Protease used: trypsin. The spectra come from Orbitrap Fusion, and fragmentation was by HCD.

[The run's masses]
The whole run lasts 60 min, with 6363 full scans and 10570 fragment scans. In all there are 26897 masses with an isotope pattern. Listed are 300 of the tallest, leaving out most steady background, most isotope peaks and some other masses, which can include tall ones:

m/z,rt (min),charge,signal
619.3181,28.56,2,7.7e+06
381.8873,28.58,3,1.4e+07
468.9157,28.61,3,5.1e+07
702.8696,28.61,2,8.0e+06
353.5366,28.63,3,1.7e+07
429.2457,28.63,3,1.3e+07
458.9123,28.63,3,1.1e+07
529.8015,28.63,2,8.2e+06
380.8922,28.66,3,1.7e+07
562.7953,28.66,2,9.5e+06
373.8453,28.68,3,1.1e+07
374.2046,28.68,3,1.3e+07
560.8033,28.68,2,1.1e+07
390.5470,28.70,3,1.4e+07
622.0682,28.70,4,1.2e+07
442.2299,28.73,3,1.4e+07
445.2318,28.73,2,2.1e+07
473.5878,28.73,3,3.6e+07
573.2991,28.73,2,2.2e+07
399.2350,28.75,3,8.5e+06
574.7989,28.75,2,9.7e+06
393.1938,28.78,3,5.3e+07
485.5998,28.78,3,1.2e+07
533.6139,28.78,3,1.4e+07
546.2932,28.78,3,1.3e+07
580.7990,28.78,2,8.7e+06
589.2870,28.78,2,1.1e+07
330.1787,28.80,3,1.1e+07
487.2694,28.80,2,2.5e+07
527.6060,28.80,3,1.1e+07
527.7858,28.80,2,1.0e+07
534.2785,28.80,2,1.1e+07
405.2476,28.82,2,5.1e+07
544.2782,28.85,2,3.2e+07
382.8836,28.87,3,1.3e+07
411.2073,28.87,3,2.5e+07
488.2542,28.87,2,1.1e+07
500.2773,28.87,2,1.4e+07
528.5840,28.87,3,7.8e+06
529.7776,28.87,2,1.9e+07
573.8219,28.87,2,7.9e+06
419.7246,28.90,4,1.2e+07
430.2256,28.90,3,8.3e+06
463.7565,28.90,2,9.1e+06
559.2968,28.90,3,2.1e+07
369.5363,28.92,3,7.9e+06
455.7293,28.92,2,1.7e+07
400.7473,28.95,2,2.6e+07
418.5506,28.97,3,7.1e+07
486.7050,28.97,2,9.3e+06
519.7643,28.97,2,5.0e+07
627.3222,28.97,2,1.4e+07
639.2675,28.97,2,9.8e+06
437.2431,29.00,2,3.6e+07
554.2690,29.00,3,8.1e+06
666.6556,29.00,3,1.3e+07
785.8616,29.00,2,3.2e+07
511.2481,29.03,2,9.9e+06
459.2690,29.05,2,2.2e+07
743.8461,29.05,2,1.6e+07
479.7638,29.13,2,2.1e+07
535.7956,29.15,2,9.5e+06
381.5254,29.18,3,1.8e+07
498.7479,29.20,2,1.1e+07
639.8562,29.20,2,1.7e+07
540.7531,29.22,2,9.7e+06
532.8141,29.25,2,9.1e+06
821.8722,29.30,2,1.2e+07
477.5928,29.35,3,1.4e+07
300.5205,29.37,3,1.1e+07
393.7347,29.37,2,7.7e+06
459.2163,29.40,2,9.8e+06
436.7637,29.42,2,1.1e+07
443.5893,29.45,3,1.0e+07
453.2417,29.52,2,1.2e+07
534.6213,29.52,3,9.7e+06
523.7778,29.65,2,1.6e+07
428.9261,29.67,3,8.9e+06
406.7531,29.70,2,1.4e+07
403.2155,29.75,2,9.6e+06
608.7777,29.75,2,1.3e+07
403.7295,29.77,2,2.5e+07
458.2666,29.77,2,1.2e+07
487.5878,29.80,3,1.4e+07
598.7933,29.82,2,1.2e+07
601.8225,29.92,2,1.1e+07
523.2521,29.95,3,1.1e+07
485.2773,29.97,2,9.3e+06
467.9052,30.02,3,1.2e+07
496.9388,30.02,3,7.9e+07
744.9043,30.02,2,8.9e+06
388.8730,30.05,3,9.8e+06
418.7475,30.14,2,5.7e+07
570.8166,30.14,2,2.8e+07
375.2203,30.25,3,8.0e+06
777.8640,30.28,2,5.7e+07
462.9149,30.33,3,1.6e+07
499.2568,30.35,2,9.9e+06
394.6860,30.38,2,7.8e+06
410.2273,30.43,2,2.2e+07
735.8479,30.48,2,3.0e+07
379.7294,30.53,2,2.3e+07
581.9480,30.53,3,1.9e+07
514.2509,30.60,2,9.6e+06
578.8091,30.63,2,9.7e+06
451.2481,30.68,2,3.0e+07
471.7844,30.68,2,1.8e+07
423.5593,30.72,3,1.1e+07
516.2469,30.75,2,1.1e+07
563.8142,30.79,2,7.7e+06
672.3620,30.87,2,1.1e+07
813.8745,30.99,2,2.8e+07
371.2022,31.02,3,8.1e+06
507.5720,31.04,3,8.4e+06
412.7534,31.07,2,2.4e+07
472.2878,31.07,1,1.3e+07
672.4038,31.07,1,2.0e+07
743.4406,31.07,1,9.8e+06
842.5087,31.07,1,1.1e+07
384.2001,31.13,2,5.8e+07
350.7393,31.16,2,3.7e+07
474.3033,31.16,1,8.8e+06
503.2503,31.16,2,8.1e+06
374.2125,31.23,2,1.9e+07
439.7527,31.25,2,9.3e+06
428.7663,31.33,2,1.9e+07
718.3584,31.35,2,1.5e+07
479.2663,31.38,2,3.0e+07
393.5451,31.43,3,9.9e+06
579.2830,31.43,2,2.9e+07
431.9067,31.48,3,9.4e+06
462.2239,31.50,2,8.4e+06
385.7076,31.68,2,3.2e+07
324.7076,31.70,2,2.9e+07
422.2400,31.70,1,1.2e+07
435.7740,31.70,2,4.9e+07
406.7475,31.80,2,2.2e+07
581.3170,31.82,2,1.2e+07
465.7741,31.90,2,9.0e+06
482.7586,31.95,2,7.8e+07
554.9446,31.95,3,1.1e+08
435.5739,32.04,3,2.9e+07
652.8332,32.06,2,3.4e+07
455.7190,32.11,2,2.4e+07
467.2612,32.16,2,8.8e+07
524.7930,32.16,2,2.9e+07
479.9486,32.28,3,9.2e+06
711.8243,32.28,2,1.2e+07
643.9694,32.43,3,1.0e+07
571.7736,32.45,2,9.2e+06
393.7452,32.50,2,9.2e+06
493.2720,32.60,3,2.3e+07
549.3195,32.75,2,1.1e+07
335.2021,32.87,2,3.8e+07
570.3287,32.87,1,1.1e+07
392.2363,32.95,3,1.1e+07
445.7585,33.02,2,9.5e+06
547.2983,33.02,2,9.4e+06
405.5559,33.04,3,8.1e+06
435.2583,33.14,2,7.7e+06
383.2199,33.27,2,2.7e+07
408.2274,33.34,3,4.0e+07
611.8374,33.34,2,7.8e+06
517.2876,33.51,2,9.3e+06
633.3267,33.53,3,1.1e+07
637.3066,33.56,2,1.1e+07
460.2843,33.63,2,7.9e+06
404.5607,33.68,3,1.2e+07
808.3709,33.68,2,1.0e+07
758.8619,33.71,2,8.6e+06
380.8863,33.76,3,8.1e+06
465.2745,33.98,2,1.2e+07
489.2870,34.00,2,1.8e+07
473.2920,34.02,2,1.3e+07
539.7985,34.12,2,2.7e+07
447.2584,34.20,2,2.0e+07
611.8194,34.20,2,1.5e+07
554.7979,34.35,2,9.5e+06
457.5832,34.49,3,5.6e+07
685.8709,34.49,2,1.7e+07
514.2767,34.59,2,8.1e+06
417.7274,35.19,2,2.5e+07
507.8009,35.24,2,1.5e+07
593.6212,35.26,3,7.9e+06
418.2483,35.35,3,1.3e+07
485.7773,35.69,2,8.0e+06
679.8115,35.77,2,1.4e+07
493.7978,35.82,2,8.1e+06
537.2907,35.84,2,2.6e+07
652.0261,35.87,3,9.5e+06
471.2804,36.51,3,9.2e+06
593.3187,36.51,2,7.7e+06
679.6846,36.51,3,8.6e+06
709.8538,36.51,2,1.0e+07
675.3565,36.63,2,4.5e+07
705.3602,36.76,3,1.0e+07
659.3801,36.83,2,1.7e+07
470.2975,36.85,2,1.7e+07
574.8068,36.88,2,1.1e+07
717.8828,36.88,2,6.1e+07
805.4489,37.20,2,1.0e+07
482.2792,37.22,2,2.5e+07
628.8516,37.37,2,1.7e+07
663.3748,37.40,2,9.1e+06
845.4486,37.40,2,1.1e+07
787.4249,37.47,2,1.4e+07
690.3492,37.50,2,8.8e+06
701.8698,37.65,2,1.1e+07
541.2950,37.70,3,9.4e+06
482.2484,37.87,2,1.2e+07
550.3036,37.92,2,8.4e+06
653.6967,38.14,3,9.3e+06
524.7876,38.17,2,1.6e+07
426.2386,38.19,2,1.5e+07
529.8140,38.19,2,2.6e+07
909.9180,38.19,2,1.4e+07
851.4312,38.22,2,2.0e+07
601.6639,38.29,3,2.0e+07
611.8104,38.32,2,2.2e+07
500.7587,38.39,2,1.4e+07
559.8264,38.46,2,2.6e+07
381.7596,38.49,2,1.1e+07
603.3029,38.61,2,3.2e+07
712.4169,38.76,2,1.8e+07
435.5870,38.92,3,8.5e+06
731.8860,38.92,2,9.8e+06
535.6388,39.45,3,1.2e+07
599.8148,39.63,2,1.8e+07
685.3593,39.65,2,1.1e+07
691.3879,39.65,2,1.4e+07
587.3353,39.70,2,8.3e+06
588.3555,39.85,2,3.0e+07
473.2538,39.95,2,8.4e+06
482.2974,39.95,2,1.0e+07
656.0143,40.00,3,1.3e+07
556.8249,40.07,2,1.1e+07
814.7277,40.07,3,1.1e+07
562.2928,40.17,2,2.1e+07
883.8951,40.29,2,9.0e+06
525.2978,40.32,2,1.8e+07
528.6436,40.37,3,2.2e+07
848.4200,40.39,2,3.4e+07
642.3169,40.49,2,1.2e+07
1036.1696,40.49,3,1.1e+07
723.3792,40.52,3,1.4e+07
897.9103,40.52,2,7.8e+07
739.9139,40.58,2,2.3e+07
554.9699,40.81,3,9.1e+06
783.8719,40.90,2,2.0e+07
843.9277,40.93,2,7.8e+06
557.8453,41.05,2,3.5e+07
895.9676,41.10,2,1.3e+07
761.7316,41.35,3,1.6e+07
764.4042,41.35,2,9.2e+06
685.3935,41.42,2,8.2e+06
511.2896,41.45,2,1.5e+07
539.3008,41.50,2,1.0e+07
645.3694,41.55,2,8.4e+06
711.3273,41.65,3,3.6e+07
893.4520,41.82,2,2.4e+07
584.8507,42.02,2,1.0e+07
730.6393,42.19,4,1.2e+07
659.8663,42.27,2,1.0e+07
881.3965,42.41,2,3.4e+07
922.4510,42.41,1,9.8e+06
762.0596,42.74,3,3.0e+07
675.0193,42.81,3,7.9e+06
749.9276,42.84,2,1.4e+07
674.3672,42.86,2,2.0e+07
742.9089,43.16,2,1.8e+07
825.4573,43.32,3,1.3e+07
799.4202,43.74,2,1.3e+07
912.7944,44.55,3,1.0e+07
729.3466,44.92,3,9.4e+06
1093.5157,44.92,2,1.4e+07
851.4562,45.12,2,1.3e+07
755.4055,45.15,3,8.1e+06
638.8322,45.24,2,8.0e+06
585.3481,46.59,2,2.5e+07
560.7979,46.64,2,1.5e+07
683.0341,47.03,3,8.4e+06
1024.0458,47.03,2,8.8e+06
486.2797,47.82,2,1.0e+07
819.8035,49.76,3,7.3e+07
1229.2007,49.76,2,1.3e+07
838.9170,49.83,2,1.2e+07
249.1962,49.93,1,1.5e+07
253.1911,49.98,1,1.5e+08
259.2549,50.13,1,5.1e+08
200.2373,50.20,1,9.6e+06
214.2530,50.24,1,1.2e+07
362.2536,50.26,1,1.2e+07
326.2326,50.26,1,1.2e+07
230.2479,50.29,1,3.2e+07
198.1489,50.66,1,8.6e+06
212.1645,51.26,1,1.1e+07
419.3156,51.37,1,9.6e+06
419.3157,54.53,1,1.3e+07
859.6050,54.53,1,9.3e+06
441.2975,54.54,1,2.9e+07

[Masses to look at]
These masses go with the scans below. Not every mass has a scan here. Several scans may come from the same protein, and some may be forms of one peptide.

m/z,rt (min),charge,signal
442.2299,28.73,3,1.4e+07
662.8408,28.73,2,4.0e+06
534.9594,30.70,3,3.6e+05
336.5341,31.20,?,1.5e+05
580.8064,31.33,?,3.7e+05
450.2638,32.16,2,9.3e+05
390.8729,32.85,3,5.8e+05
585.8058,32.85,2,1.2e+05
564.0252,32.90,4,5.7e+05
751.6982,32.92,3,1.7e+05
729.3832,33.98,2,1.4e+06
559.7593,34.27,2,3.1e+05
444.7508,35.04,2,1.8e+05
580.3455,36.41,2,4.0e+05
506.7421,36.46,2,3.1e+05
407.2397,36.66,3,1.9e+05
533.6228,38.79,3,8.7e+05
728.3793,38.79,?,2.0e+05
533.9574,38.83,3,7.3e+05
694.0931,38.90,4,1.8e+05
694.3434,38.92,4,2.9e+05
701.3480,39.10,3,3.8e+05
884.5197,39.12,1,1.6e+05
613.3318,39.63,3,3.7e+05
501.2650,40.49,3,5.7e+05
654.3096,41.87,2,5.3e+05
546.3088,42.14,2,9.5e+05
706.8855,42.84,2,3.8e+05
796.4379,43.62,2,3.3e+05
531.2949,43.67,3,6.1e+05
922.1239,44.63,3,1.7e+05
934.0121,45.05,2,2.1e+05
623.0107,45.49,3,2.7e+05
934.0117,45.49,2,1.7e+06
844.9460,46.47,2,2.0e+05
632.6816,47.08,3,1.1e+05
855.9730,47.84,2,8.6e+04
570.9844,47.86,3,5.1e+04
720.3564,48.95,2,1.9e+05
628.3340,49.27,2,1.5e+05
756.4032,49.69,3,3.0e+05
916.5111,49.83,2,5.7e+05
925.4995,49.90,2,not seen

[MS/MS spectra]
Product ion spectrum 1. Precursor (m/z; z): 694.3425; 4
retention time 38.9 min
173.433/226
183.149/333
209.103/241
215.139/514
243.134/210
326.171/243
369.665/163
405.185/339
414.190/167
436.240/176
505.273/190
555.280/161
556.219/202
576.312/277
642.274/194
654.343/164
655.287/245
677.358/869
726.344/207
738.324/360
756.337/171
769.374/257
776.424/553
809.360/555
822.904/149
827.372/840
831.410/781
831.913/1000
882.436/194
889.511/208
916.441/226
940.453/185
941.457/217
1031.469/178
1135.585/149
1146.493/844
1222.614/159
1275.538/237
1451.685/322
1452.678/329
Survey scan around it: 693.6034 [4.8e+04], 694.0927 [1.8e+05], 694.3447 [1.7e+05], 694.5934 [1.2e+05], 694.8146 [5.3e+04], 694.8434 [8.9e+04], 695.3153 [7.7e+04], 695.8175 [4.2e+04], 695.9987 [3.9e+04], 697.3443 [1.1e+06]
Marked peaks: 209.10 b2, 326.17 internal-PID, 369.67 b7-H2O 2+, 405.19 b8-H2O 2+, 414.19 b8 2+, 505.27 y4, 556.22 b5, 576.31 y5, 642.27 internal-PIDNSD, 655.29 b6, 677.36 y6, 726.34 y13 2+, 738.32 b7-H2O, 756.34 b7, 776.42 y7, 809.36 b8-H2O, 822.90 y15-NH3 2+, 827.37 b8, 831.41 y15 2+, 831.91 y15 2+ isotope, 889.51 y8, 940.45 b9, 941.46 b9 isotope, 1135.59 y10, 1222.61 y11, 1451.69 y13, 1452.68 y13 isotope
Top hit: AHTDMVTAIATPIDNSDMIVTASRDK isolated at M+1
Certainty: very strong
Other candidates: n/a

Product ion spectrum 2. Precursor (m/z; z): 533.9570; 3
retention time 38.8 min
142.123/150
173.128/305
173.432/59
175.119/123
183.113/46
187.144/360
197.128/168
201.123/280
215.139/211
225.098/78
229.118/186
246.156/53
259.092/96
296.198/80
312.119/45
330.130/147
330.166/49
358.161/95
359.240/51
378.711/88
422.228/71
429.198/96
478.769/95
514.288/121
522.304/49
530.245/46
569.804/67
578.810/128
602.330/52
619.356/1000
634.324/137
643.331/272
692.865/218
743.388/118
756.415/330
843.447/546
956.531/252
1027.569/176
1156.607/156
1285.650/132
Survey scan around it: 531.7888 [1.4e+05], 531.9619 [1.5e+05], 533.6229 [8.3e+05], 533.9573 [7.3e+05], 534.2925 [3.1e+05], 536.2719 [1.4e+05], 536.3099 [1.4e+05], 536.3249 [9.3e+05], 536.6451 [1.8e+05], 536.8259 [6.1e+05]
Marked peaks: 173.13 internal-TV-CO, 175.12 y1, 183.11 internal-TV-H2O, 187.14 a2, 197.13 b2-H2O, 201.12 internal-TV, 215.14 b2, 225.10 internal-SH, 229.12 internal-VE, 246.16 y2, 259.09 internal-EE, 296.20 b3-H2O, 312.12 internal-EEA-H2O, 330.13 internal-EEA, 330.17 internal-TVE, 358.16 internal-VEE, 359.24 y3, 378.71 y6 2+, 422.23 y7 2+, 429.20 internal-VEEA, 478.77 y8 2+, 514.29 y9 2+, 522.30 y4, 569.80 y10-H2O 2+, 578.81 y10 2+, 602.33 y5-NH3, 619.36 y5, 634.32 y11-H2O 2+, 643.33 b6, 692.87 y12 2+, 743.39 y13 2+, 756.42 b7, 843.45 b8, 956.53 y8, 1027.57 y9, 1156.61 y10, 1285.65 y11
Top hit: ITVEEALSHPYLAR isolated at M+1
Certainty: very strong
Other candidates: n/a

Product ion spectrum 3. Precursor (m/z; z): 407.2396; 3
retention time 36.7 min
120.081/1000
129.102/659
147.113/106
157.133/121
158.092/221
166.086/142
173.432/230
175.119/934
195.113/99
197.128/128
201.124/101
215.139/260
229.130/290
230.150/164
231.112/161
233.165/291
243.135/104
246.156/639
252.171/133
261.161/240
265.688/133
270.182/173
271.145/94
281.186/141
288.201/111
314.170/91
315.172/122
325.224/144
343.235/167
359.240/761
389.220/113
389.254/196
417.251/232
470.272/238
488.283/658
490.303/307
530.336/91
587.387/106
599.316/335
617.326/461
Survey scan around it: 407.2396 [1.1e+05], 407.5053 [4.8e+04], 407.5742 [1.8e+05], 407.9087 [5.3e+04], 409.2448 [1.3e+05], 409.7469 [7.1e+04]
Marked peaks: 120.08 immonium F, 158.09 y1-NH3, 175.12 y1, 215.14 internal-LE-CO, 229.13 y2-NH3, 230.15 b2, 233.17 internal-LF-CO, 243.14 internal-LE, 246.16 y2, 261.16 internal-LF, 314.17 internal-EIA, 325.22 b3-H2O, 343.24 b3, 359.24 y3, 389.25 internal-KLF, 470.27 y4-H2O, 488.28 y4, 490.30 b4, 599.32 y5-H2O, 617.33 y5
Top hit: TKLFLEEIAR
Certainty: very strong
Other candidates: n/a

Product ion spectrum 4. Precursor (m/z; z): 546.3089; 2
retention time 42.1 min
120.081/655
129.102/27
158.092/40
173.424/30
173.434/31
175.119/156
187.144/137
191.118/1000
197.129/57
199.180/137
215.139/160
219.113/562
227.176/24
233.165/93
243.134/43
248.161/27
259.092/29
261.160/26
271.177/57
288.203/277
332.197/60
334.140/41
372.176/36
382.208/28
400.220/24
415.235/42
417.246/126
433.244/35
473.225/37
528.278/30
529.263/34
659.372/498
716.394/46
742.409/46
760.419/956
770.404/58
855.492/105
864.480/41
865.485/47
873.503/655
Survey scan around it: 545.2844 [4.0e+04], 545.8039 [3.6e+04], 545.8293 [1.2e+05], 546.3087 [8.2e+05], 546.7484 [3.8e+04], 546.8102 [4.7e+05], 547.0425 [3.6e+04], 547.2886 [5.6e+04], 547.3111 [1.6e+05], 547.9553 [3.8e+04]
Marked peaks: 120.08 immonium F, 158.09 y1-NH3, 175.12 y1, 187.14 internal-LT-CO, 191.12 a2, 197.13 internal-LT-H2O, 215.14 internal-LT, 219.11 b2, 233.17 internal-FL-CO, 243.13 internal-LE, 259.09 internal-EE, 261.16 internal-FL, 271.18 y2-NH3, 288.20 y2, 332.20 b3, 372.18 internal-LEE, 400.22 y3-NH3, 415.24 b4-H2O, 417.25 y3, 433.24 b4, 473.23 internal-TLEE, 528.28 y4-H2O, 529.26 y4-NH3, 659.37 y5, 742.41 y6-H2O, 760.42 y6, 855.49 y7-H2O, 873.50 y7
Top hit: AFLTLEELR
Certainty: very strong
Other candidates: n/a

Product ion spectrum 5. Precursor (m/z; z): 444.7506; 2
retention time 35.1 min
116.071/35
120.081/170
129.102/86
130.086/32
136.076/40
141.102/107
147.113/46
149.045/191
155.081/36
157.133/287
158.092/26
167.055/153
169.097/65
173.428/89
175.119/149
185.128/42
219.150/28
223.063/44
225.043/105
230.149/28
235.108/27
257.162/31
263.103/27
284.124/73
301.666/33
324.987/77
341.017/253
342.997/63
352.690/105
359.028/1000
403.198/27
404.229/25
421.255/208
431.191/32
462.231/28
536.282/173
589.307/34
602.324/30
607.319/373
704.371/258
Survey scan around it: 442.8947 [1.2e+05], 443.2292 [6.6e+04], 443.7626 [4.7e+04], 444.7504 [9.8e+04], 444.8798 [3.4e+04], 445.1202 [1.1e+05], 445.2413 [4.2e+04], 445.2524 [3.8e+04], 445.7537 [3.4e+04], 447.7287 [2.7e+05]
Marked peaks: 120.08 immonium F, 141.10 internal-PA-CO, 157.13 a2, 158.09 y1-NH3, 169.10 internal-PA, 175.12 y1, 185.13 b2, 235.11 internal-DF-CO, 257.16 y2-NH3, 263.10 internal-DF, 284.12 internal-PAD, 352.69 y6 2+, 404.23 y3-NH3, 421.26 y3, 431.19 internal-PADF, 536.28 y4, 589.31 y5-H2O, 607.32 y5, 704.37 y6
Top hit: ALPADFVR
Certainty: very strong
Other candidates: n/a

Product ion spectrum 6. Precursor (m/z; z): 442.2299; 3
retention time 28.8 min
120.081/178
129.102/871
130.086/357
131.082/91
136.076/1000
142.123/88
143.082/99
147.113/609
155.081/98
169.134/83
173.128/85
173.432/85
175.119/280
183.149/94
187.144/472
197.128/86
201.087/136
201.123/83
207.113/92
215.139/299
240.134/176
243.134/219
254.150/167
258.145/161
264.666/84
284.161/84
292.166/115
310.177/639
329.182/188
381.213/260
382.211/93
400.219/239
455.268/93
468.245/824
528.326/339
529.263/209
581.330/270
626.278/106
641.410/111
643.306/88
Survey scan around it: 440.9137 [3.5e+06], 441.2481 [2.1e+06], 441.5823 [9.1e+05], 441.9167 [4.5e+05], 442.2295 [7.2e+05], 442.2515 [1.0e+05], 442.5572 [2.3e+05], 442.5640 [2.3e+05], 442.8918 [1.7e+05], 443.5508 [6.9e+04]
Marked peaks: 129.10 y1-H2O, 130.09 y1-NH3, 136.08 immonium Y, 143.08 internal-AA, 147.11 y1, 173.13 internal-LS-CO, 187.14 internal-TL-CO, 197.13 internal-TL-H2O, 201.09 internal-EA, 201.12 internal-LS, 215.14 internal-TL, 240.13 b2-H2O, 258.15 b2, 292.17 y2-H2O, 310.18 y2, 329.18 b3, 381.21 y3, 382.21 b4-H2O, 400.22 b4, 468.25 y4, 529.26 b5, 581.33 y5, 626.28 b6-NH3, 643.31 b6
Top hit: KEAAENTLSAYK
Certainty: very strong
Other candidates: n/a

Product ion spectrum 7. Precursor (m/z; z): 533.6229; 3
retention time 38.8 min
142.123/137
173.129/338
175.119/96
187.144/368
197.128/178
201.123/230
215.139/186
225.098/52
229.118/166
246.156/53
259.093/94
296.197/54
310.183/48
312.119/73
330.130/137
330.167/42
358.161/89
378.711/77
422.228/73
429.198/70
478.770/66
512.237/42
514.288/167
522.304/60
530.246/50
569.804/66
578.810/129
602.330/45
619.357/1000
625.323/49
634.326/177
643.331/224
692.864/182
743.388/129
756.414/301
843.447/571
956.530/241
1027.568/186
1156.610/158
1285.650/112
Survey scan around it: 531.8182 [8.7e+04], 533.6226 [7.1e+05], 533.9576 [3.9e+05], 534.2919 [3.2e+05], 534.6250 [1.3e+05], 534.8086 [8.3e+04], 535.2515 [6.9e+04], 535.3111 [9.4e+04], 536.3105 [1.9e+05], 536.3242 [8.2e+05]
Marked peaks: 173.13 internal-TV-CO, 175.12 y1, 187.14 a2, 197.13 b2-H2O, 201.12 internal-TV, 215.14 b2, 225.10 internal-SH, 229.12 internal-VE, 246.16 y2, 259.09 internal-EE, 296.20 b3-H2O, 310.18 y5 2+, 312.12 internal-EEA-H2O, 330.13 internal-EEA, 330.17 internal-TVE, 358.16 internal-VEE, 378.71 y6 2+, 422.23 y7 2+, 429.20 internal-VEEA, 478.77 y8 2+, 514.29 y9 2+, 522.30 y4, 569.80 y10-H2O 2+, 578.81 y10 2+, 602.33 y5-NH3, 619.36 y5, 625.32 b6-H2O, 634.33 y11-H2O 2+, 643.33 b6, 692.86 y12 2+, 743.39 y13 2+, 756.41 b7, 843.45 b8, 956.53 y8, 1027.57 y9, 1156.61 y10, 1285.65 y11
Top hit: ITVEEALSHPYLAR
Certainty: very strong
Other candidates: n/a

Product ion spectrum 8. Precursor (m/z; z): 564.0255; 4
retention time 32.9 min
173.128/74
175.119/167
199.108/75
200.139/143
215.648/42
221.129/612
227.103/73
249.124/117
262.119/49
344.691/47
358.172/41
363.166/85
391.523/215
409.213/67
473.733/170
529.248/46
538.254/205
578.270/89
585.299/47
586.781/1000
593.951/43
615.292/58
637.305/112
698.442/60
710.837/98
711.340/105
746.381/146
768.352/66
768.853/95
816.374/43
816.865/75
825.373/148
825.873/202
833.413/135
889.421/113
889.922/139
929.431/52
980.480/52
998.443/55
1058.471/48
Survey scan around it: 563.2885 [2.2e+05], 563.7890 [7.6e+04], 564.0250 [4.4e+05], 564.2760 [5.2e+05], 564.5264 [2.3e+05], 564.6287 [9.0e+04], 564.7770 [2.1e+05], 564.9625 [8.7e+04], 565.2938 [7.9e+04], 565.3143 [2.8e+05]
Marked peaks: 175.12 y1, 199.11 internal-TP, 215.65 y3 2+, 221.13 a2, 227.10 internal-PE, 249.12 b2, 262.12 internal-FN, 344.69 y5 2+, 358.17 internal-KND, 363.17 b3, 391.52 y9 3+, 409.21 y6 2+, 473.73 y7 2+, 529.25 y8-H2O 2+, 538.25 y8 2+, 578.27 y9-NH3 2+, 586.78 y9 2+, 637.31 y10 2+, 710.84 y11 2+, 711.34 y11 2+ isotope, 768.35 y12 2+, 768.85 y12 2+ isotope, 816.87 y13-NH3 2+, 825.37 y13 2+, 825.87 y13 2+ isotope, 833.41 b7, 889.42 y14 2+, 889.92 y14 2+ isotope, 929.43 y7-NH3, 980.48 b8, 1058.47 y8-NH3
Top hit: TFNIKNDFTPEEEEEVRR
Certainty: very strong
Other candidates: n/a

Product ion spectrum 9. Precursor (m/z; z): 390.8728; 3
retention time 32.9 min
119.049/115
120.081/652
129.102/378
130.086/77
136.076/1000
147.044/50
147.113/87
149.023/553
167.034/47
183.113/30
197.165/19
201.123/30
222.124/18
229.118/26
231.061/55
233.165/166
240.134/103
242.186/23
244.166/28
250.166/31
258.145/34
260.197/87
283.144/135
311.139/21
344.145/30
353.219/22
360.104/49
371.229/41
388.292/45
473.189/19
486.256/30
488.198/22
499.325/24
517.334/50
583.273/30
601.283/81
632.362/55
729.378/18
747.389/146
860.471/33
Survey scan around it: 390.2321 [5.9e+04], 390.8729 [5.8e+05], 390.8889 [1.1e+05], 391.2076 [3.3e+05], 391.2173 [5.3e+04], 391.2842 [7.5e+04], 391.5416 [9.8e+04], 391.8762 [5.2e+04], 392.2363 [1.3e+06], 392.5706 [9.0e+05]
Marked peaks: 120.08 immonium F, 129.10 y1-H2O, 130.09 y1-NH3, 136.08 immonium Y, 147.11 y1, 201.12 internal-LD-CO, 229.12 internal-LD, 231.06 internal-DD, 240.13 internal-EK-H2O, 242.19 y2-H2O, 250.17 y4-H2O 2+, 258.15 internal-EK, 260.20 y2, 283.14 a2, 311.14 b2, 344.15 internal-LDD, 353.22 internal-EKL-H2O, 360.10 internal-DDE, 371.23 internal-EKL, 388.29 y3, 473.19 internal-LDDE, 486.26 internal-DEKL, 488.20 internal-DDEK, 499.33 y4-H2O, 517.33 y4, 632.36 y5, 729.38 y6-H2O, 747.39 y6, 860.47 y7
Top hit: YFLDDEKLK
Certainty: very strong
Other candidates: n/a

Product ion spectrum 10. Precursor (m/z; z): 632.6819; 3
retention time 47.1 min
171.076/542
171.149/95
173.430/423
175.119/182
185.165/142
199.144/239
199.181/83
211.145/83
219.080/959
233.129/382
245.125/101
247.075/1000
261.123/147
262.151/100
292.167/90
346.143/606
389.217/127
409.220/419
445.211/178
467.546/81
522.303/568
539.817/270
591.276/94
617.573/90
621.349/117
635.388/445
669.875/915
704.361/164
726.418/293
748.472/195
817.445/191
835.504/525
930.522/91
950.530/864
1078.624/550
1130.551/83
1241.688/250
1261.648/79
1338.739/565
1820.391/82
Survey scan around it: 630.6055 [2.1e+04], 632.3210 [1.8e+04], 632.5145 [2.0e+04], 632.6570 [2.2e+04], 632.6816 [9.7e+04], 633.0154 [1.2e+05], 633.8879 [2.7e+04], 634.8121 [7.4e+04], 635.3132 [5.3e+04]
Marked peaks: 171.15 internal-VV-CO, 175.12 y1, 199.14 internal-VV, 211.15 internal-LP, 219.08 a2, 233.13 internal-PY-CO, 245.13 y2-NH3, 247.08 b2, 261.12 internal-PY, 262.15 y2, 292.17 internal-YK, 346.14 b3, 389.22 internal-PYK, 409.22 y3, 445.21 b4, 522.30 y4, 539.82 y9 2+, 591.28 internal-PYKDS, 621.35 y10 2+, 635.39 y5, 669.88 y11 2+, 704.36 internal-PYKDSL, 726.42 y12 2+, 748.47 y6, 835.50 y7, 950.53 y8, 1078.62 y9, 1130.55 b10-H2O, 1241.69 y10, 1261.65 b11, 1338.74 y11
Top hit: DMVVLPYKDSLLLFSR
Certainty: very strong
Other candidates: n/a

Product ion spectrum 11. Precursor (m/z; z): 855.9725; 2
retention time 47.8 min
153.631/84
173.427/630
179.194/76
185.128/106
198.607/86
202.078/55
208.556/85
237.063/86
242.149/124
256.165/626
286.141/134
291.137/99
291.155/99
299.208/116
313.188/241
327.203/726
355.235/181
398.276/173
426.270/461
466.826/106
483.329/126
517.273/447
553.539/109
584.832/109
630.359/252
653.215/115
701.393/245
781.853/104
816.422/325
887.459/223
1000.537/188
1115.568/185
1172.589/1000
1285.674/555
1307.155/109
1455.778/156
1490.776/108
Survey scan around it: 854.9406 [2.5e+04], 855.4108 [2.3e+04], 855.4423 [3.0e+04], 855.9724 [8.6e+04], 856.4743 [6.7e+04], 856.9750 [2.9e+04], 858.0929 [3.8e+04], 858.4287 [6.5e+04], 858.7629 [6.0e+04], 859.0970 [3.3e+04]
Marked peaks: 185.13 internal-AI, 242.15 internal-ALG, 256.17 b3, 286.14 internal-LGD, 299.21 a4, 327.20 b4, 355.24 internal-AIAV, 398.28 a5, 426.27 b5, 517.27 y5, 630.36 y6, 701.39 y7, 816.42 y8, 887.46 y9, 1000.54 y10, 1115.57 y11, 1172.59 y12, 1285.67 y13, 1455.78 y15
Top hit: AAIAVLGDLADALGQNAK
Certainty: very strong
Other candidates: n/a

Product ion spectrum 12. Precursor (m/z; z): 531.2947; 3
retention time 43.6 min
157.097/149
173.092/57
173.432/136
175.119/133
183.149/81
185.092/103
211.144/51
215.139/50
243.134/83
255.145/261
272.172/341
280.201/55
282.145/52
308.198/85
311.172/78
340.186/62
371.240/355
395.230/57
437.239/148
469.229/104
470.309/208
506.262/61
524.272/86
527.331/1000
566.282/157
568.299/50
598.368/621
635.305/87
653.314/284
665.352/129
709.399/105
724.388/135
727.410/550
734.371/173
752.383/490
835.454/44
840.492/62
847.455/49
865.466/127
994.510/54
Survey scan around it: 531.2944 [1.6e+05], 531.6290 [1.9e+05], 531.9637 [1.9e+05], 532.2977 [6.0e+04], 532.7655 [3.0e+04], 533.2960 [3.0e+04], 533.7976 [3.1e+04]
Marked peaks: 157.10 a2, 175.12 y1, 183.15 internal-PI-CO, 185.09 b2, 211.14 internal-PI, 215.14 internal-IE-CO, 243.13 internal-IE, 255.15 y2-NH3, 272.17 y2, 282.15 b3, 308.20 internal-PPI, 340.19 internal-PIE, 371.24 y3, 395.23 b4, 437.24 internal-PPIE, 469.23 internal-PIEE, 470.31 y4, 506.26 b5-H2O, 524.27 b5, 527.33 y5, 566.28 internal-PPIEE, 568.30 internal-PIEEV, 598.37 y6, 635.31 b6-H2O, 653.31 b6, 665.35 internal-PPIEEV, 724.39 a7, 727.41 y7, 734.37 b7-H2O, 752.38 b7, 840.49 y8, 847.46 b8-H2O, 865.47 b8, 994.51 b9
Top hit: SPPIEEVIQ(deam)AGVVPR
Certainty: very strong
Other candidates: n/a

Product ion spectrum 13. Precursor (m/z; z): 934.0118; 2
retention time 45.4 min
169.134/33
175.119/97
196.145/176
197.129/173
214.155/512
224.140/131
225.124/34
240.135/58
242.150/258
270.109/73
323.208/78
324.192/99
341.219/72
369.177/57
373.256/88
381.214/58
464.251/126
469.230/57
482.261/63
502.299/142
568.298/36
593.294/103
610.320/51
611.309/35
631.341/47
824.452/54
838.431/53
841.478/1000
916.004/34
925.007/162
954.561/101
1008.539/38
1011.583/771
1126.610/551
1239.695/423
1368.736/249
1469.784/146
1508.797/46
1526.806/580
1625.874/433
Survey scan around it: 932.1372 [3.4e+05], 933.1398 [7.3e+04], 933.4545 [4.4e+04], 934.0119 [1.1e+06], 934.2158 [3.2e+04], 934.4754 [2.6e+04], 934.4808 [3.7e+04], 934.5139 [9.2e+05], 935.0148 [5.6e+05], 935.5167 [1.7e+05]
Marked peaks: 175.12 y1, 214.16 a2, 224.14 b2-H2O, 225.12 b2-NH3, 242.15 b2, 323.21 b3-H2O, 324.19 b3-NH3, 341.22 b3, 373.26 y3, 381.21 b4-NH3, 469.23 internal-PLEE, 482.26 b5-NH3, 502.30 y4, 568.30 internal-PLEEV, 610.32 b6-H2O, 611.31 b6-NH3, 631.34 y5, 824.45 y7-NH3, 838.43 b8-H2O, 841.48 y7, 925.01 parent-H2O 2+, 954.56 y8, 1008.54 b10-H2O, 1011.58 y9, 1126.61 y10, 1239.70 y11, 1368.74 y12, 1469.78 y13, 1508.80 y14-H2O, 1526.81 y14, 1625.87 y15
Top hit: QIVGTELDGLPLEEVVR
Certainty: very strong
Other candidates: n/a

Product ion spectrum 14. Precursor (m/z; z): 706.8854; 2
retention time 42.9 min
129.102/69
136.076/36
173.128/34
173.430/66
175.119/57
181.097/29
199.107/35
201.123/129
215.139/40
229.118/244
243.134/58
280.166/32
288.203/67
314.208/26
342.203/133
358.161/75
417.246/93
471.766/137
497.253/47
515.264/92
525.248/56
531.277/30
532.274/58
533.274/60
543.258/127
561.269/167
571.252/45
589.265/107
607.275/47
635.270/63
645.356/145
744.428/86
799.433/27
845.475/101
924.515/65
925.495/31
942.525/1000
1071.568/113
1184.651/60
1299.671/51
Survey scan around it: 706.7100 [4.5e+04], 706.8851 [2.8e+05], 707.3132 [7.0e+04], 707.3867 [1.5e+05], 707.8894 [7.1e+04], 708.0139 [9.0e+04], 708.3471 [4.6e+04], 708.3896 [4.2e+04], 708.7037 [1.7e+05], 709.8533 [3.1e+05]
Marked peaks: 175.12 y1, 181.10 internal-PT-H2O, 199.11 internal-PT, 201.12 a2, 215.14 internal-LE-CO, 229.12 b2, 243.13 internal-LE, 288.20 y2, 314.21 a3, 342.20 b3, 358.16 internal-DLE, 417.25 y3, 471.77 y8 2+, 532.27 y4, 645.36 y5, 744.43 y6, 845.48 y7, 924.52 y8-H2O, 925.50 y8-NH3, 942.53 y8, 1071.57 y9, 1184.65 y10, 1299.67 y11
Top hit: IDLEPTVIDEIR
Certainty: weak
Other candidates: LDLEPTVIDEIR, weak

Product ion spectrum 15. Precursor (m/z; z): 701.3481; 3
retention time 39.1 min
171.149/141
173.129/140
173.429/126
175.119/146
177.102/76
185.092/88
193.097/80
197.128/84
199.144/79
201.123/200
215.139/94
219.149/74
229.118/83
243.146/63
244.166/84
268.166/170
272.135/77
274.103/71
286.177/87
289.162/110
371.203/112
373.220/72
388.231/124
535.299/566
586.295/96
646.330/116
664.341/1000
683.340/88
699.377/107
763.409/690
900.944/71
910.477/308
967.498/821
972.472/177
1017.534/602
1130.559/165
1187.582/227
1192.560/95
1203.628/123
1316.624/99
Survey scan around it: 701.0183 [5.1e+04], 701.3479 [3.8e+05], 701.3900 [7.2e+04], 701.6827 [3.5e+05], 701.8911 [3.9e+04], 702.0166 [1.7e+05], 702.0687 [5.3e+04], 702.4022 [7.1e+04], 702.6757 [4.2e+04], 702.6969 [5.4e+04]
Marked peaks: 173.13 internal-LS-CO, 175.12 y1, 177.10 b3-H2O 2+, 201.12 internal-LS, 229.12 internal-VE, 243.15 b2, 272.14 y2-NH3, 274.10 internal-SEG, 289.16 y2, 371.20 b3, 388.23 y3, 535.30 y4, 586.30 b5, 646.33 y5-H2O, 664.34 y5, 699.38 b6, 763.41 y6, 910.48 y7, 967.50 y8, 972.47 b9, 1130.56 y9, 1187.58 y10, 1192.56 b11, 1316.62 y11
Top hit: NKQTNLSEGYGFVEFVNR
Certainty: very strong
Other candidates: n/a

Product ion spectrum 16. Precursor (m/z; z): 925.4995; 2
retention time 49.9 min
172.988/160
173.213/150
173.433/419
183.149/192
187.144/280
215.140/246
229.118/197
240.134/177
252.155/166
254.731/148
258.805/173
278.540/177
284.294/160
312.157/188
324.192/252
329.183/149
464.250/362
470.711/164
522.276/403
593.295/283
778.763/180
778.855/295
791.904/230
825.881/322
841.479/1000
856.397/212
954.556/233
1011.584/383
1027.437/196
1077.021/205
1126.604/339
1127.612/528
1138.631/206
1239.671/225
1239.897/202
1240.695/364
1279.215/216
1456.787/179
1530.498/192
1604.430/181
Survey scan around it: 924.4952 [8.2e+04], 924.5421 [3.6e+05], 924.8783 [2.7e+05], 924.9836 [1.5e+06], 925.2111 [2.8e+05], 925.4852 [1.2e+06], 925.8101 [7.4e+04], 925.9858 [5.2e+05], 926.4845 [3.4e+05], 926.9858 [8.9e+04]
Against scan 13, the neutral mass is about 17.02 Da lighter. The peaks in common include scan 13's y7, y8, y9, y10 and y11. Moved by the same mass: scan 13's b3 to 324.19.
Marked peaks: 324.19 b3, 464.25 b5-H2O, 593.30 b6-H2O, 841.48 y7, 954.56 y8, 1011.58 y9, 1126.60 y10, 1239.67 y11
Top hit: (pyro)-QIVGTELDGLPLEEVVR
Certainty: strong
Other candidates: n/a

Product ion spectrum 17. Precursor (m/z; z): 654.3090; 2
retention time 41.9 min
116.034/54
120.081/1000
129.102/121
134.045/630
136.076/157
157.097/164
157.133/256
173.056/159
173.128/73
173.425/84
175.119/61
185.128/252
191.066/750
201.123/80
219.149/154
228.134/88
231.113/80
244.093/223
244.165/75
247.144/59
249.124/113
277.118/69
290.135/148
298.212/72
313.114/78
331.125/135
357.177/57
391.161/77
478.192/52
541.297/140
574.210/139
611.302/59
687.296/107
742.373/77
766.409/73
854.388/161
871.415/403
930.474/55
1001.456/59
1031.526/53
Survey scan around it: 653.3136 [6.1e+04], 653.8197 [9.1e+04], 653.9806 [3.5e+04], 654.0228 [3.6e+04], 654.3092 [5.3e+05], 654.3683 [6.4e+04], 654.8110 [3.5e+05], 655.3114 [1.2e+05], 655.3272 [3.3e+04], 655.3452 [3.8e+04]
Marked peaks: 116.03 y1-H2O, 120.08 immonium F, 129.10 internal-VG-CO, 134.05 y1, 157.10 internal-VG, 157.13 a2, 173.06 y2-H2O, 185.13 b2, 191.07 y2, 219.15 internal-FV-CO, 228.13 internal-LN, 244.09 internal-NE, 247.14 internal-FV, 249.12 internal-EF-CO, 277.12 internal-EF, 290.14 y3, 298.21 b3, 313.11 internal-NES-H2O, 331.13 internal-NES, 357.18 internal-LNE, 391.16 internal-NEF, 478.19 internal-SNEF, 541.30 b5, 611.30 b6-NH3, 742.37 b7, 854.39 b8-NH3, 871.42 b8, 1001.46 b9-NH3
Top hit: ALLNESNEFVGD
Certainty: very strong
Other candidates: n/a

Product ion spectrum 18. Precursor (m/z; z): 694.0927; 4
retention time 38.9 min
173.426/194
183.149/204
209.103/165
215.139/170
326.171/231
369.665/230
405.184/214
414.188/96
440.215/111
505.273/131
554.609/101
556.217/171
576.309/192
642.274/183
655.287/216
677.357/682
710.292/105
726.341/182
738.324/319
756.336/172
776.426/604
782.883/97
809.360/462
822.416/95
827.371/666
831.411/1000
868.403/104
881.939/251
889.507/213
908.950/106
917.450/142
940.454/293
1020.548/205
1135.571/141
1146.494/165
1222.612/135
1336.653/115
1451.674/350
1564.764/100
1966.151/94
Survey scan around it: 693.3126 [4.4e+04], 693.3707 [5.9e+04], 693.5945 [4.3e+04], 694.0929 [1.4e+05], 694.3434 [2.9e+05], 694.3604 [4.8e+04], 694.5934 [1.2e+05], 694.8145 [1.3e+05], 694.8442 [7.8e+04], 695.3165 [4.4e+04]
Marked peaks: 209.10 b2, 326.17 internal-PID, 369.67 b7-H2O 2+, 405.18 b8-H2O 2+, 414.19 b8 2+, 440.22 internal-PIDN, 505.27 y4, 554.61 y15 3+, 556.22 b5, 576.31 y5, 642.27 internal-PIDNSD, 655.29 b6, 677.36 y6, 726.34 y13 2+, 738.32 b7-H2O, 756.34 b7, 776.43 y7, 782.88 y14 2+, 809.36 b8-H2O, 827.37 b8, 831.41 y15 2+, 868.40 b17-H2O 2+, 881.94 y16 2+, 889.51 y8, 917.45 y17 2+, 940.45 b9, 1020.55 y9, 1135.57 y10, 1222.61 y11, 1336.65 y12, 1451.67 y13, 1564.76 y14
Top hit: AHTDMVTAIATPIDNSDMIVTASRDK
Certainty: very strong
Other candidates: n/a

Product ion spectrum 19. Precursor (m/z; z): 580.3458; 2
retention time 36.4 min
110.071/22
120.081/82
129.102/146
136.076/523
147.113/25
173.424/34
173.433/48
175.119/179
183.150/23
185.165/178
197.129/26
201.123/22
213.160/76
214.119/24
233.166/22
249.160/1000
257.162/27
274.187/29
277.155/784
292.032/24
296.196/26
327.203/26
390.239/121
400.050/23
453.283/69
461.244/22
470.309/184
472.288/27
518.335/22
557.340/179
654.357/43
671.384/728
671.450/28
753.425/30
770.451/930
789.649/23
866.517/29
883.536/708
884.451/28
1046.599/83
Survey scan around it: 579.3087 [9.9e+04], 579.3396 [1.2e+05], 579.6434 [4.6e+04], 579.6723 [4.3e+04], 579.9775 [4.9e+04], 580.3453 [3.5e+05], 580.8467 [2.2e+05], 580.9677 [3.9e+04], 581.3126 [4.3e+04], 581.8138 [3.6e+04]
Marked peaks: 136.08 immonium Y, 175.12 y1, 185.17 internal-IV-CO, 197.13 internal-PV, 213.16 internal-IV, 214.12 internal-VN, 249.16 a2, 257.16 y2-NH3, 274.19 y2, 277.16 b2, 296.20 internal-PVV, 327.20 internal-IVN, 390.24 b3, 453.28 y4-NH3, 470.31 y4, 557.34 y5, 654.36 y6-NH3, 671.38 y6, 753.43 y7-NH3, 770.45 y7, 866.52 y8-NH3, 883.54 y8, 1046.60 y9
Top hit: LYIVNSPVVR
Certainty: very strong
Other candidates: n/a

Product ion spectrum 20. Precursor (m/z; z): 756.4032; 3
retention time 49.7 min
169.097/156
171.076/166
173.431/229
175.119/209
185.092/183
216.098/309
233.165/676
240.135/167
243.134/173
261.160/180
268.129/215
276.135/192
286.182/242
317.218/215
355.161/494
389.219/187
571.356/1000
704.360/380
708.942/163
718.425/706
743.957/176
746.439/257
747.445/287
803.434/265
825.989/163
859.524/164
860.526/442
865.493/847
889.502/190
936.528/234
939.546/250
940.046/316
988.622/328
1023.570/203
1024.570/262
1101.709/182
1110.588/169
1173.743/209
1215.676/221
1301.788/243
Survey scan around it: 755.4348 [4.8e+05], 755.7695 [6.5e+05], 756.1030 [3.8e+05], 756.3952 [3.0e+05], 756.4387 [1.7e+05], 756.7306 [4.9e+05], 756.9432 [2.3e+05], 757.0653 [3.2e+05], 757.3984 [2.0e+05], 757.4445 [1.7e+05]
Marked peaks: 175.12 y1, 216.10 b3, 240.14 internal-PAA, 286.18 y5 2+, 355.16 internal-PAAD, 571.36 y5, 704.36 b7, 718.43 y6, 803.43 b8, 865.49 y7, 936.53 y8, 1023.57 y9, 1110.59 y10
Top hit: SGALEFVVPAADSSAFFPISVR
Certainty: strong
Other candidates: n/a

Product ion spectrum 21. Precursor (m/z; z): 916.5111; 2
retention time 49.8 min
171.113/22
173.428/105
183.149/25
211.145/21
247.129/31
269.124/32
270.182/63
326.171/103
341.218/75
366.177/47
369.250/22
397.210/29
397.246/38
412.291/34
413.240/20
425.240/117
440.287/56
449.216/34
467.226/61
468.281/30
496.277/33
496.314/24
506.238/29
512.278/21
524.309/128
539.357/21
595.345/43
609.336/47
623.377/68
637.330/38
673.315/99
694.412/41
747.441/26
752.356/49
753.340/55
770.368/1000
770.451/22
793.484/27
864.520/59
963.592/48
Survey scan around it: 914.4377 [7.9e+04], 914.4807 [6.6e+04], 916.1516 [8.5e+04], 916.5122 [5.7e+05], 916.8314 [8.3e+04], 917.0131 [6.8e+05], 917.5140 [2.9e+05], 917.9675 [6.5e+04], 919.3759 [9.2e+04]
Marked peaks: 171.11 internal-GL, 183.15 internal-PI-CO, 211.15 internal-PI, 247.13 y2, 269.12 internal-PGN, 270.18 b3, 326.17 internal-PID, 341.22 internal-GLVA, 366.18 internal-PPGN, 369.25 b4, 397.21 internal-APID, 412.29 a5, 413.24 internal-DVVV, 425.24 internal-PIDV, 440.29 b5, 467.23 internal-PPGNT, 524.31 internal-PIDVV, 623.38 internal-PIDVVV, 673.32 y7, 747.44 b8-H2O, 752.36 y8-H2O, 753.34 y8-NH3, 770.37 y8, 864.52 b9, 963.59 b10
Top hit: VGLVAPIDVVVPPGNTGLD
Certainty: strong
Other candidates: n/a

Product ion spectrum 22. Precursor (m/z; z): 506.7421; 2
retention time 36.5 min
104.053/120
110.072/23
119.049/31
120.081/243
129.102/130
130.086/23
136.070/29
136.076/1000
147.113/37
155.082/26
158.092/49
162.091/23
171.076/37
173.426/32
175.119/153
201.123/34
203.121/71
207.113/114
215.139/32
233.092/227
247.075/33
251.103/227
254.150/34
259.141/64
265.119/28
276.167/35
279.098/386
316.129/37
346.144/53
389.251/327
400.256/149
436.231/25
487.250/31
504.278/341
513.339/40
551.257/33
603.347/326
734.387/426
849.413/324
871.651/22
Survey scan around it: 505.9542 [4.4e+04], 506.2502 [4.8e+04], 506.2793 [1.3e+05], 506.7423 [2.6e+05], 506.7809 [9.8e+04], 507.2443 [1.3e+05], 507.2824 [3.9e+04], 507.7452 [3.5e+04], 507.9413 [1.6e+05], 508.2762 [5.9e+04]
Marked peaks: 104.05 immonium M, 136.08 immonium Y, 158.09 y1-NH3, 175.12 y1, 215.14 internal-LT, 247.08 internal-DM, 251.10 a2, 259.14 y2-NH3, 276.17 y2, 279.10 b2, 346.14 internal-DMV, 389.25 y3, 487.25 y4-NH3, 504.28 y4, 603.35 y5, 734.39 y6, 849.41 y7
Top hit: YDMVDLTR
Certainty: very strong
Other candidates: n/a

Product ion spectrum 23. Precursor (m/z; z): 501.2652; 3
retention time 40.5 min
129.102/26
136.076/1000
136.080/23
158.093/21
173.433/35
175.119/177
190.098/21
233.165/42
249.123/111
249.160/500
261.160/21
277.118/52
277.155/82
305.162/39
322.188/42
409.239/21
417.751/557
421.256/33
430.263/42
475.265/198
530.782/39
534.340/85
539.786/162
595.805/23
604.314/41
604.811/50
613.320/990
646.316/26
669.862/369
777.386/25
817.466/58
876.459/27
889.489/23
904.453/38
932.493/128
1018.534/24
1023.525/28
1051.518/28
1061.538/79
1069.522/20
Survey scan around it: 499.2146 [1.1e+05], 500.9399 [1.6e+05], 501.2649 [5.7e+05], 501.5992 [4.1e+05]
Marked peaks: 136.08 immonium Y, 158.09 y1-NH3, 175.12 y1, 233.17 internal-LF-CO, 249.12 internal-FE-CO, 249.16 a2, 261.16 internal-LF, 277.12 internal-FE, 277.16 b2, 305.16 y2-NH3, 322.19 y2, 409.24 y7-NH3 2+, 417.75 y7 2+, 421.26 y3, 475.27 y8 2+, 530.78 y9-H2O 2+, 534.34 y4, 539.79 y9 2+, 604.31 y10-H2O 2+, 604.81 y10-NH3 2+, 613.32 y10 2+, 669.86 y11 2+, 817.47 y7-NH3, 932.49 y8-NH3, 1061.54 y9-NH3
Top hit: YLFEDGSRLVFR
Certainty: very strong
Other candidates: n/a

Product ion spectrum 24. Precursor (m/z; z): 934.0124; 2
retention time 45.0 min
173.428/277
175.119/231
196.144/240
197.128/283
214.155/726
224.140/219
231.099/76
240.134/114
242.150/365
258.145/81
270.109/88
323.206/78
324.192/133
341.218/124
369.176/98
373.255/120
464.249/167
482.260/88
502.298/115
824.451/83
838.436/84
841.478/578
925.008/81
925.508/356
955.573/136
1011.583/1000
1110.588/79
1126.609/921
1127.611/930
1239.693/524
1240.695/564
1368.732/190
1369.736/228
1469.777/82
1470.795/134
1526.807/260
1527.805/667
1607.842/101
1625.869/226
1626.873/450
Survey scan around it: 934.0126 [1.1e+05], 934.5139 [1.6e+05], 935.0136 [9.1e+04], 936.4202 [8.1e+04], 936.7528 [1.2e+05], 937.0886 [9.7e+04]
The same precursor as scan 13 and at about the same time. Shared peaks include that scan's y7, y9, y10, y11, y12, y13, y14 and y15.
Marked peaks: 175.12 y1, 214.16 a2, 224.14 b2-H2O, 231.10 internal-TE, 240.13 internal-VGT-H2O, 242.15 b2, 258.15 internal-VGT, 323.21 b3-H2O, 324.19 b3-NH3, 341.22 b3, 373.26 y3, 482.26 b5-NH3, 502.30 y4, 824.45 y7-NH3, 838.44 b8-H2O, 841.48 y7, 925.01 parent-H2O 2+, 1011.58 y9, 1126.61 y10, 1127.61 y10 isotope, 1239.69 y11, 1240.70 y11 isotope, 1368.73 y12, 1369.74 y12 isotope, 1469.78 y13, 1526.81 y14, 1625.87 y15
Top hit: QIVGTELDGLPLEEVVR
Certainty: very strong
Other candidates: n/a

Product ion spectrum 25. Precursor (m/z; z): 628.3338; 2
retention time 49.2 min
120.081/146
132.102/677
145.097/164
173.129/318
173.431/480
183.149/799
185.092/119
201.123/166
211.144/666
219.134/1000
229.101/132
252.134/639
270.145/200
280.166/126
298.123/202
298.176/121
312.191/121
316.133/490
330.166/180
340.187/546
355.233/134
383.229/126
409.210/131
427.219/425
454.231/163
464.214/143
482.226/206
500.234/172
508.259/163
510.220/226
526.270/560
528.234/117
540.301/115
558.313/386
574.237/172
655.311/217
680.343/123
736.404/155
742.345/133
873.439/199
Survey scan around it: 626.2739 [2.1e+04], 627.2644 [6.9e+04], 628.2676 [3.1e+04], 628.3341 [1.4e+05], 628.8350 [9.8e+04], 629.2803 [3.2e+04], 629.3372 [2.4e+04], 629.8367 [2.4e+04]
Marked peaks: 132.10 y1, 145.10 a2, 201.12 y2-H2O, 219.13 y2, 252.13 b3-H2O, 270.15 b3, 280.17 internal-SPL-H2O, 298.12 internal-PMS-H2O, 298.18 internal-SPL, 312.19 internal-TPL, 316.13 internal-PMS, 330.17 y3-H2O, 340.19 internal-PLE, 355.23 a4, 383.23 b4, 427.22 internal-SPLE, 526.27 internal-PLPMS, 540.30 y5-H2O, 558.31 y5, 655.31 internal-PMSPLE, 680.34 b7-H2O, 873.44 y8
Top hit: ATPLPMSPLESL
Certainty: strong
Other candidates: n/a

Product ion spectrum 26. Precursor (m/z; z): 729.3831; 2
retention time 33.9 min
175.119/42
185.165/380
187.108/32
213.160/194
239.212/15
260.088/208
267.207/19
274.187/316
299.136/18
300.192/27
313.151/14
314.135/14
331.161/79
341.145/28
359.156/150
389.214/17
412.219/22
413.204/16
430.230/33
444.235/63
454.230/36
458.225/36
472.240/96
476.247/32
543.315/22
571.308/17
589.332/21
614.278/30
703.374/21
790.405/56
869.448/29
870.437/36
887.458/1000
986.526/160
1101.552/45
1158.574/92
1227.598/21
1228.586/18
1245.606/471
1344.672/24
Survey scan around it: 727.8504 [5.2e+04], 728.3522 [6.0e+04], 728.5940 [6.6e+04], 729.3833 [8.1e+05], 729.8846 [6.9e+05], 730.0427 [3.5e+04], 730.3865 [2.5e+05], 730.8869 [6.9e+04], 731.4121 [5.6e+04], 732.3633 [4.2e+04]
Marked peaks: 175.12 y1, 185.17 a2, 187.11 internal-VS, 213.16 b2, 260.09 internal-SGD, 274.19 y2, 299.14 internal-PSN, 300.19 b3, 359.16 internal-VSGD, 389.21 y3, 412.22 internal-PSNL, 444.24 y8 2+, 454.23 b5-H2O, 472.24 b5, 476.25 y4, 543.32 a6, 571.31 b6, 589.33 y5, 614.28 internal-PSNLSD, 703.37 y6, 790.41 y7, 870.44 y8-NH3, 887.46 y8, 986.53 y9, 1101.55 y10, 1158.57 y11, 1227.60 y12-H2O, 1228.59 y12-NH3, 1245.61 y12, 1344.67 y13
Top hit: IVSGDVPSNLSDVR
Certainty: very strong
Other candidates: n/a

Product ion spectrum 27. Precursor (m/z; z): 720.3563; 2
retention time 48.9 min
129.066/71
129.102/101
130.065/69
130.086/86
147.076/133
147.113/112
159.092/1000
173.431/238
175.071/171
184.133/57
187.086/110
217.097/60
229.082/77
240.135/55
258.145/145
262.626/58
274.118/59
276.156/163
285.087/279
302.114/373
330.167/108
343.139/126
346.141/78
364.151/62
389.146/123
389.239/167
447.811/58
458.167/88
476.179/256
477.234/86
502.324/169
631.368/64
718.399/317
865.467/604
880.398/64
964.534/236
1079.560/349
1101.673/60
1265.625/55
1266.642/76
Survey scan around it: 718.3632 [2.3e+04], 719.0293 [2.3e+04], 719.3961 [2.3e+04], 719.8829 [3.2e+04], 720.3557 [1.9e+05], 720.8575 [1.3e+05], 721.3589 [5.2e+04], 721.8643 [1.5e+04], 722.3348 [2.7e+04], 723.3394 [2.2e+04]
Marked peaks: 129.10 y1-H2O, 130.09 y1-NH3, 147.08 a2, 147.11 y1, 159.09 immonium W, 175.07 b2, 258.15 y2-H2O, 274.12 internal-SW, 276.16 y2, 302.11 internal-WD, 330.17 internal-SEI, 343.14 b3-H2O, 346.14 internal-FSE-H2O, 364.15 internal-FSE, 389.15 internal-SWD, 389.24 y3, 458.17 b4-H2O, 476.18 b4, 477.23 internal-FSEI, 502.32 y4, 631.37 y5, 718.40 y6, 865.47 y7, 964.53 y8, 1079.56 y9
Top hit: SSWDVFSEILEK
Certainty: very strong
Other candidates: n/a

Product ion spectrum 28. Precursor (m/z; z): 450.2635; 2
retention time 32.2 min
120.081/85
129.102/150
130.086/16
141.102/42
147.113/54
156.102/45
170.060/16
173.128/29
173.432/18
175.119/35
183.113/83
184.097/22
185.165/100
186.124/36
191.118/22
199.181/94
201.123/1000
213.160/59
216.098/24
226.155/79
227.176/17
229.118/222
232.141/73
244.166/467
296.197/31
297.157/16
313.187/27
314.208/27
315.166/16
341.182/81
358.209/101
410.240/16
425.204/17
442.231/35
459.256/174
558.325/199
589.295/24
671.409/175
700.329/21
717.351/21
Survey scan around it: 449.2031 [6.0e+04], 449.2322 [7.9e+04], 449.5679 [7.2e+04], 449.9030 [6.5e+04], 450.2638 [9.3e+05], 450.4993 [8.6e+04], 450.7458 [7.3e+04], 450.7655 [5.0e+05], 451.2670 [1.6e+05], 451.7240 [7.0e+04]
Marked peaks: 129.10 y1-H2O, 130.09 y1-NH3, 147.11 y1, 185.17 internal-LV-CO, 199.18 internal-LL-CO, 201.12 a2, 213.16 internal-LV, 216.10 internal-TN, 226.16 y2-H2O, 227.18 internal-LL, 229.12 b2, 244.17 y2, 297.16 internal-VTN-H2O, 314.21 a3, 315.17 internal-VTN, 341.18 y3-NH3, 358.21 y3, 442.23 y4-NH3, 459.26 y4, 558.33 y5, 671.41 y6
Top hit: DLLVTNPK
Certainty: very strong
Other candidates: n/a

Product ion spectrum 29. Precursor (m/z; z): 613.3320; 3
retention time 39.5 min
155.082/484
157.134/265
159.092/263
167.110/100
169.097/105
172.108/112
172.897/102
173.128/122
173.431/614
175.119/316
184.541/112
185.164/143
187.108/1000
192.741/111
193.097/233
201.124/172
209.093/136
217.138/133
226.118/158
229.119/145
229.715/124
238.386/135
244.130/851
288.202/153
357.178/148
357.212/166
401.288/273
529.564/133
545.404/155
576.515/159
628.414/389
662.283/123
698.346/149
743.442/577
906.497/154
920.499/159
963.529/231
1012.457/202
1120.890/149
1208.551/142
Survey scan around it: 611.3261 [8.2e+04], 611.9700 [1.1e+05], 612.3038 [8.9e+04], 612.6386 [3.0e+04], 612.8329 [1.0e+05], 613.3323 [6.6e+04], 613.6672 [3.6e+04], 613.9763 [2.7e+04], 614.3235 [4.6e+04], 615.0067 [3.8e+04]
Marked peaks: 157.13 a2, 175.12 y1, 288.20 y2, 357.21 internal-KLN(deam), 401.29 y3, 628.41 y5, 743.44 y6, 906.50 y7, 963.53 y8
Top hit: AINKLN(deam)GYGYDNLILR
Certainty: moderate
Other candidates: AIN(deam)KLNGYGYDNLILR, very weak

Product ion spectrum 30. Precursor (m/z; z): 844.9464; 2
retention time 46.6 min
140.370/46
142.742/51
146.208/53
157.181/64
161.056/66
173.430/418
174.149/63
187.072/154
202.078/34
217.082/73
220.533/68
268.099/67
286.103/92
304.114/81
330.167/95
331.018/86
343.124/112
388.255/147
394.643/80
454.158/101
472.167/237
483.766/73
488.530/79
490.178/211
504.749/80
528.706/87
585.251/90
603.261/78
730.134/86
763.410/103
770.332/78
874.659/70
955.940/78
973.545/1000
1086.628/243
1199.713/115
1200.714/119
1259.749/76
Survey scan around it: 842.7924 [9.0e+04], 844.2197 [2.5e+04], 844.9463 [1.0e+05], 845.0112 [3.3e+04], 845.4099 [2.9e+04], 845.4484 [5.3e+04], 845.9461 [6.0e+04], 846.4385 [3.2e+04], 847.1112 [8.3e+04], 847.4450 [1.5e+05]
Marked peaks: 286.10 internal-SSE-H2O, 304.11 internal-SSE, 388.26 y4, 585.25 b6-H2O, 603.26 b6, 763.41 y7, 973.55 y9, 1086.63 y10
Top hit: EASSEVLPINFNGLAK
Certainty: strong
Other candidates: n/a

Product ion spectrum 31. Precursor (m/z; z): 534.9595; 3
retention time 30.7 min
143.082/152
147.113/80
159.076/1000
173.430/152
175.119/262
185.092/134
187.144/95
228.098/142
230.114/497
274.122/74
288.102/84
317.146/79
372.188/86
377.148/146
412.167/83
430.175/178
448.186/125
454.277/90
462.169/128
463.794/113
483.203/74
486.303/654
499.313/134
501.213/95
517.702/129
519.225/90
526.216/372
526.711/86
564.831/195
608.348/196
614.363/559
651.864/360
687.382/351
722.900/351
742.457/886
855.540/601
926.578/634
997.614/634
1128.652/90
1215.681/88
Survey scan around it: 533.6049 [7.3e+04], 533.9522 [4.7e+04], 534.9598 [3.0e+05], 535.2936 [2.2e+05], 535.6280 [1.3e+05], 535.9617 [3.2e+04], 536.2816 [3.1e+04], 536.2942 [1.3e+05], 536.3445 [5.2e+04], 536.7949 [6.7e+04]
Marked peaks: 143.08 internal-AA, 159.08 b2, 175.12 y1, 230.11 b3, 274.12 internal-MAA, 317.15 internal-AASS, 377.15 internal-ASSM, 463.79 y8 2+, 486.30 y4, 499.31 y9 2+, 564.83 y10 2+, 608.35 y11 2+, 614.36 y5, 651.86 y12 2+, 687.38 y13 2+, 722.90 y14 2+, 742.46 y6, 855.54 y7, 926.58 y8, 997.61 y9, 1128.65 y10, 1215.68 y11
Top hit: SAAASSMAALKQPTIR
Certainty: very strong
Other candidates: n/a

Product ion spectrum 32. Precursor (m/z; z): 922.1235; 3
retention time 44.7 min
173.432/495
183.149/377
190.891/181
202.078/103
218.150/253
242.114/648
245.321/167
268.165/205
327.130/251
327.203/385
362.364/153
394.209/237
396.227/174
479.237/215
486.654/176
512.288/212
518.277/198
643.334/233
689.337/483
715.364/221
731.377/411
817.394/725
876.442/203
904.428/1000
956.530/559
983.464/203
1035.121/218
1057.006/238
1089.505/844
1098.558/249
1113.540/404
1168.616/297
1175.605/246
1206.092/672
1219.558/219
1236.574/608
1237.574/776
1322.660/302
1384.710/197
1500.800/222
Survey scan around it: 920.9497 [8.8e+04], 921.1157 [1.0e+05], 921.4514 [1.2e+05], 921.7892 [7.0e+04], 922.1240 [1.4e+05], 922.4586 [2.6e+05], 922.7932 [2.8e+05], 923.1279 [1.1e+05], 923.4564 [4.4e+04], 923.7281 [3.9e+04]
Marked peaks: 218.15 y2, 242.11 b3, 268.17 internal-GPL, 327.13 internal-PDN, 394.21 b5-H2O, 396.23 internal-PLGQ, 518.28 y4, 689.34 y6, 715.36 b13 2+, 817.39 y8, 904.43 y9, 956.53 b9, 1089.51 y11, 1168.62 b11, 1219.56 y12-NH3, 1236.57 y12, 1237.57 y12 isotope
Top hit: SGPLGQIFRPDNFVFGQSGAGNNWAK
Certainty: strong
Other candidates: n/a

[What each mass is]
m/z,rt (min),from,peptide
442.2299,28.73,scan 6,KEAAENTLSAYK
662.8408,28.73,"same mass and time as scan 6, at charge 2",KEAAENTLSAYK
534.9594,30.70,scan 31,SAAASSMAALKQPTIR
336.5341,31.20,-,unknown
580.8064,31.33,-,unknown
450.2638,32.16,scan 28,DLLVTNPK
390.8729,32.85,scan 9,YFLDDEKLK
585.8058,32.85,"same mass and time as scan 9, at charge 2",YFLDDEKLK
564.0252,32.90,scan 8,TFNIKNDFTPEEEEEVRR
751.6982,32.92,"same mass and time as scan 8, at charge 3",TFNIKNDFTPEEEEEVRR
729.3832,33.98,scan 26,IVSGDVPSNLSDVR
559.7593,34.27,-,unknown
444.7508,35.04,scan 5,ALPADFVR
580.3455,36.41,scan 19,LYIVNSPVVR
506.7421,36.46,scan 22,YDMVDLTR
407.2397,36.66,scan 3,TKLFLEEIAR
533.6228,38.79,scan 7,ITVEEALSHPYLAR
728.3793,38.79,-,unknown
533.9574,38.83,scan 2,ITVEEALSHPYLAR isolated at M+1
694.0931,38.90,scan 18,AHTDMVTAIATPIDNSDMIVTASRDK
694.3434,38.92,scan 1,AHTDMVTAIATPIDNSDMIVTASRDK isolated at M+1
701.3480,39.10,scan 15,NKQTNLSEGYGFVEFVNR
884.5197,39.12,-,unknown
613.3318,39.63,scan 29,AINKLN(deam)GYGYDNLILR (uncertain)
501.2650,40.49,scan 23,YLFEDGSRLVFR
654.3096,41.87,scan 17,ALLNESNEFVGD
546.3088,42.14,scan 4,AFLTLEELR
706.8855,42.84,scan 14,IDLEPTVIDEIR (I or L uncertain)
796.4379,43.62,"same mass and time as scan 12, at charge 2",SPPIEEVIQ(deam)AGVVPR
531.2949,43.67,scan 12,SPPIEEVIQ(deam)AGVVPR
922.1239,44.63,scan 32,SGPLGQIFRPDNFVFGQSGAGNNWAK
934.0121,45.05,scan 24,QIVGTELDGLPLEEVVR
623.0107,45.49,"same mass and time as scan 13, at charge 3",QIVGTELDGLPLEEVVR
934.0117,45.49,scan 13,QIVGTELDGLPLEEVVR
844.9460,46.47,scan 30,EASSEVLPINFNGLAK
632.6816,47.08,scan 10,DMVVLPYKDSLLLFSR
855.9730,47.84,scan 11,AAIAVLGDLADALGQNAK
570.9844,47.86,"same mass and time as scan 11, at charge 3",AAIAVLGDLADALGQNAK
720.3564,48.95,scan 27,SSWDVFSEILEK
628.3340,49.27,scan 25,ATPLPMSPLESL
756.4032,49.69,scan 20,SGALEFVVPAADSSAFFPISVR
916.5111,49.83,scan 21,VGLVAPIDVVVPPGNTGLD
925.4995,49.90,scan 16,(pyro)-QIVGTELDGLPLEEVVR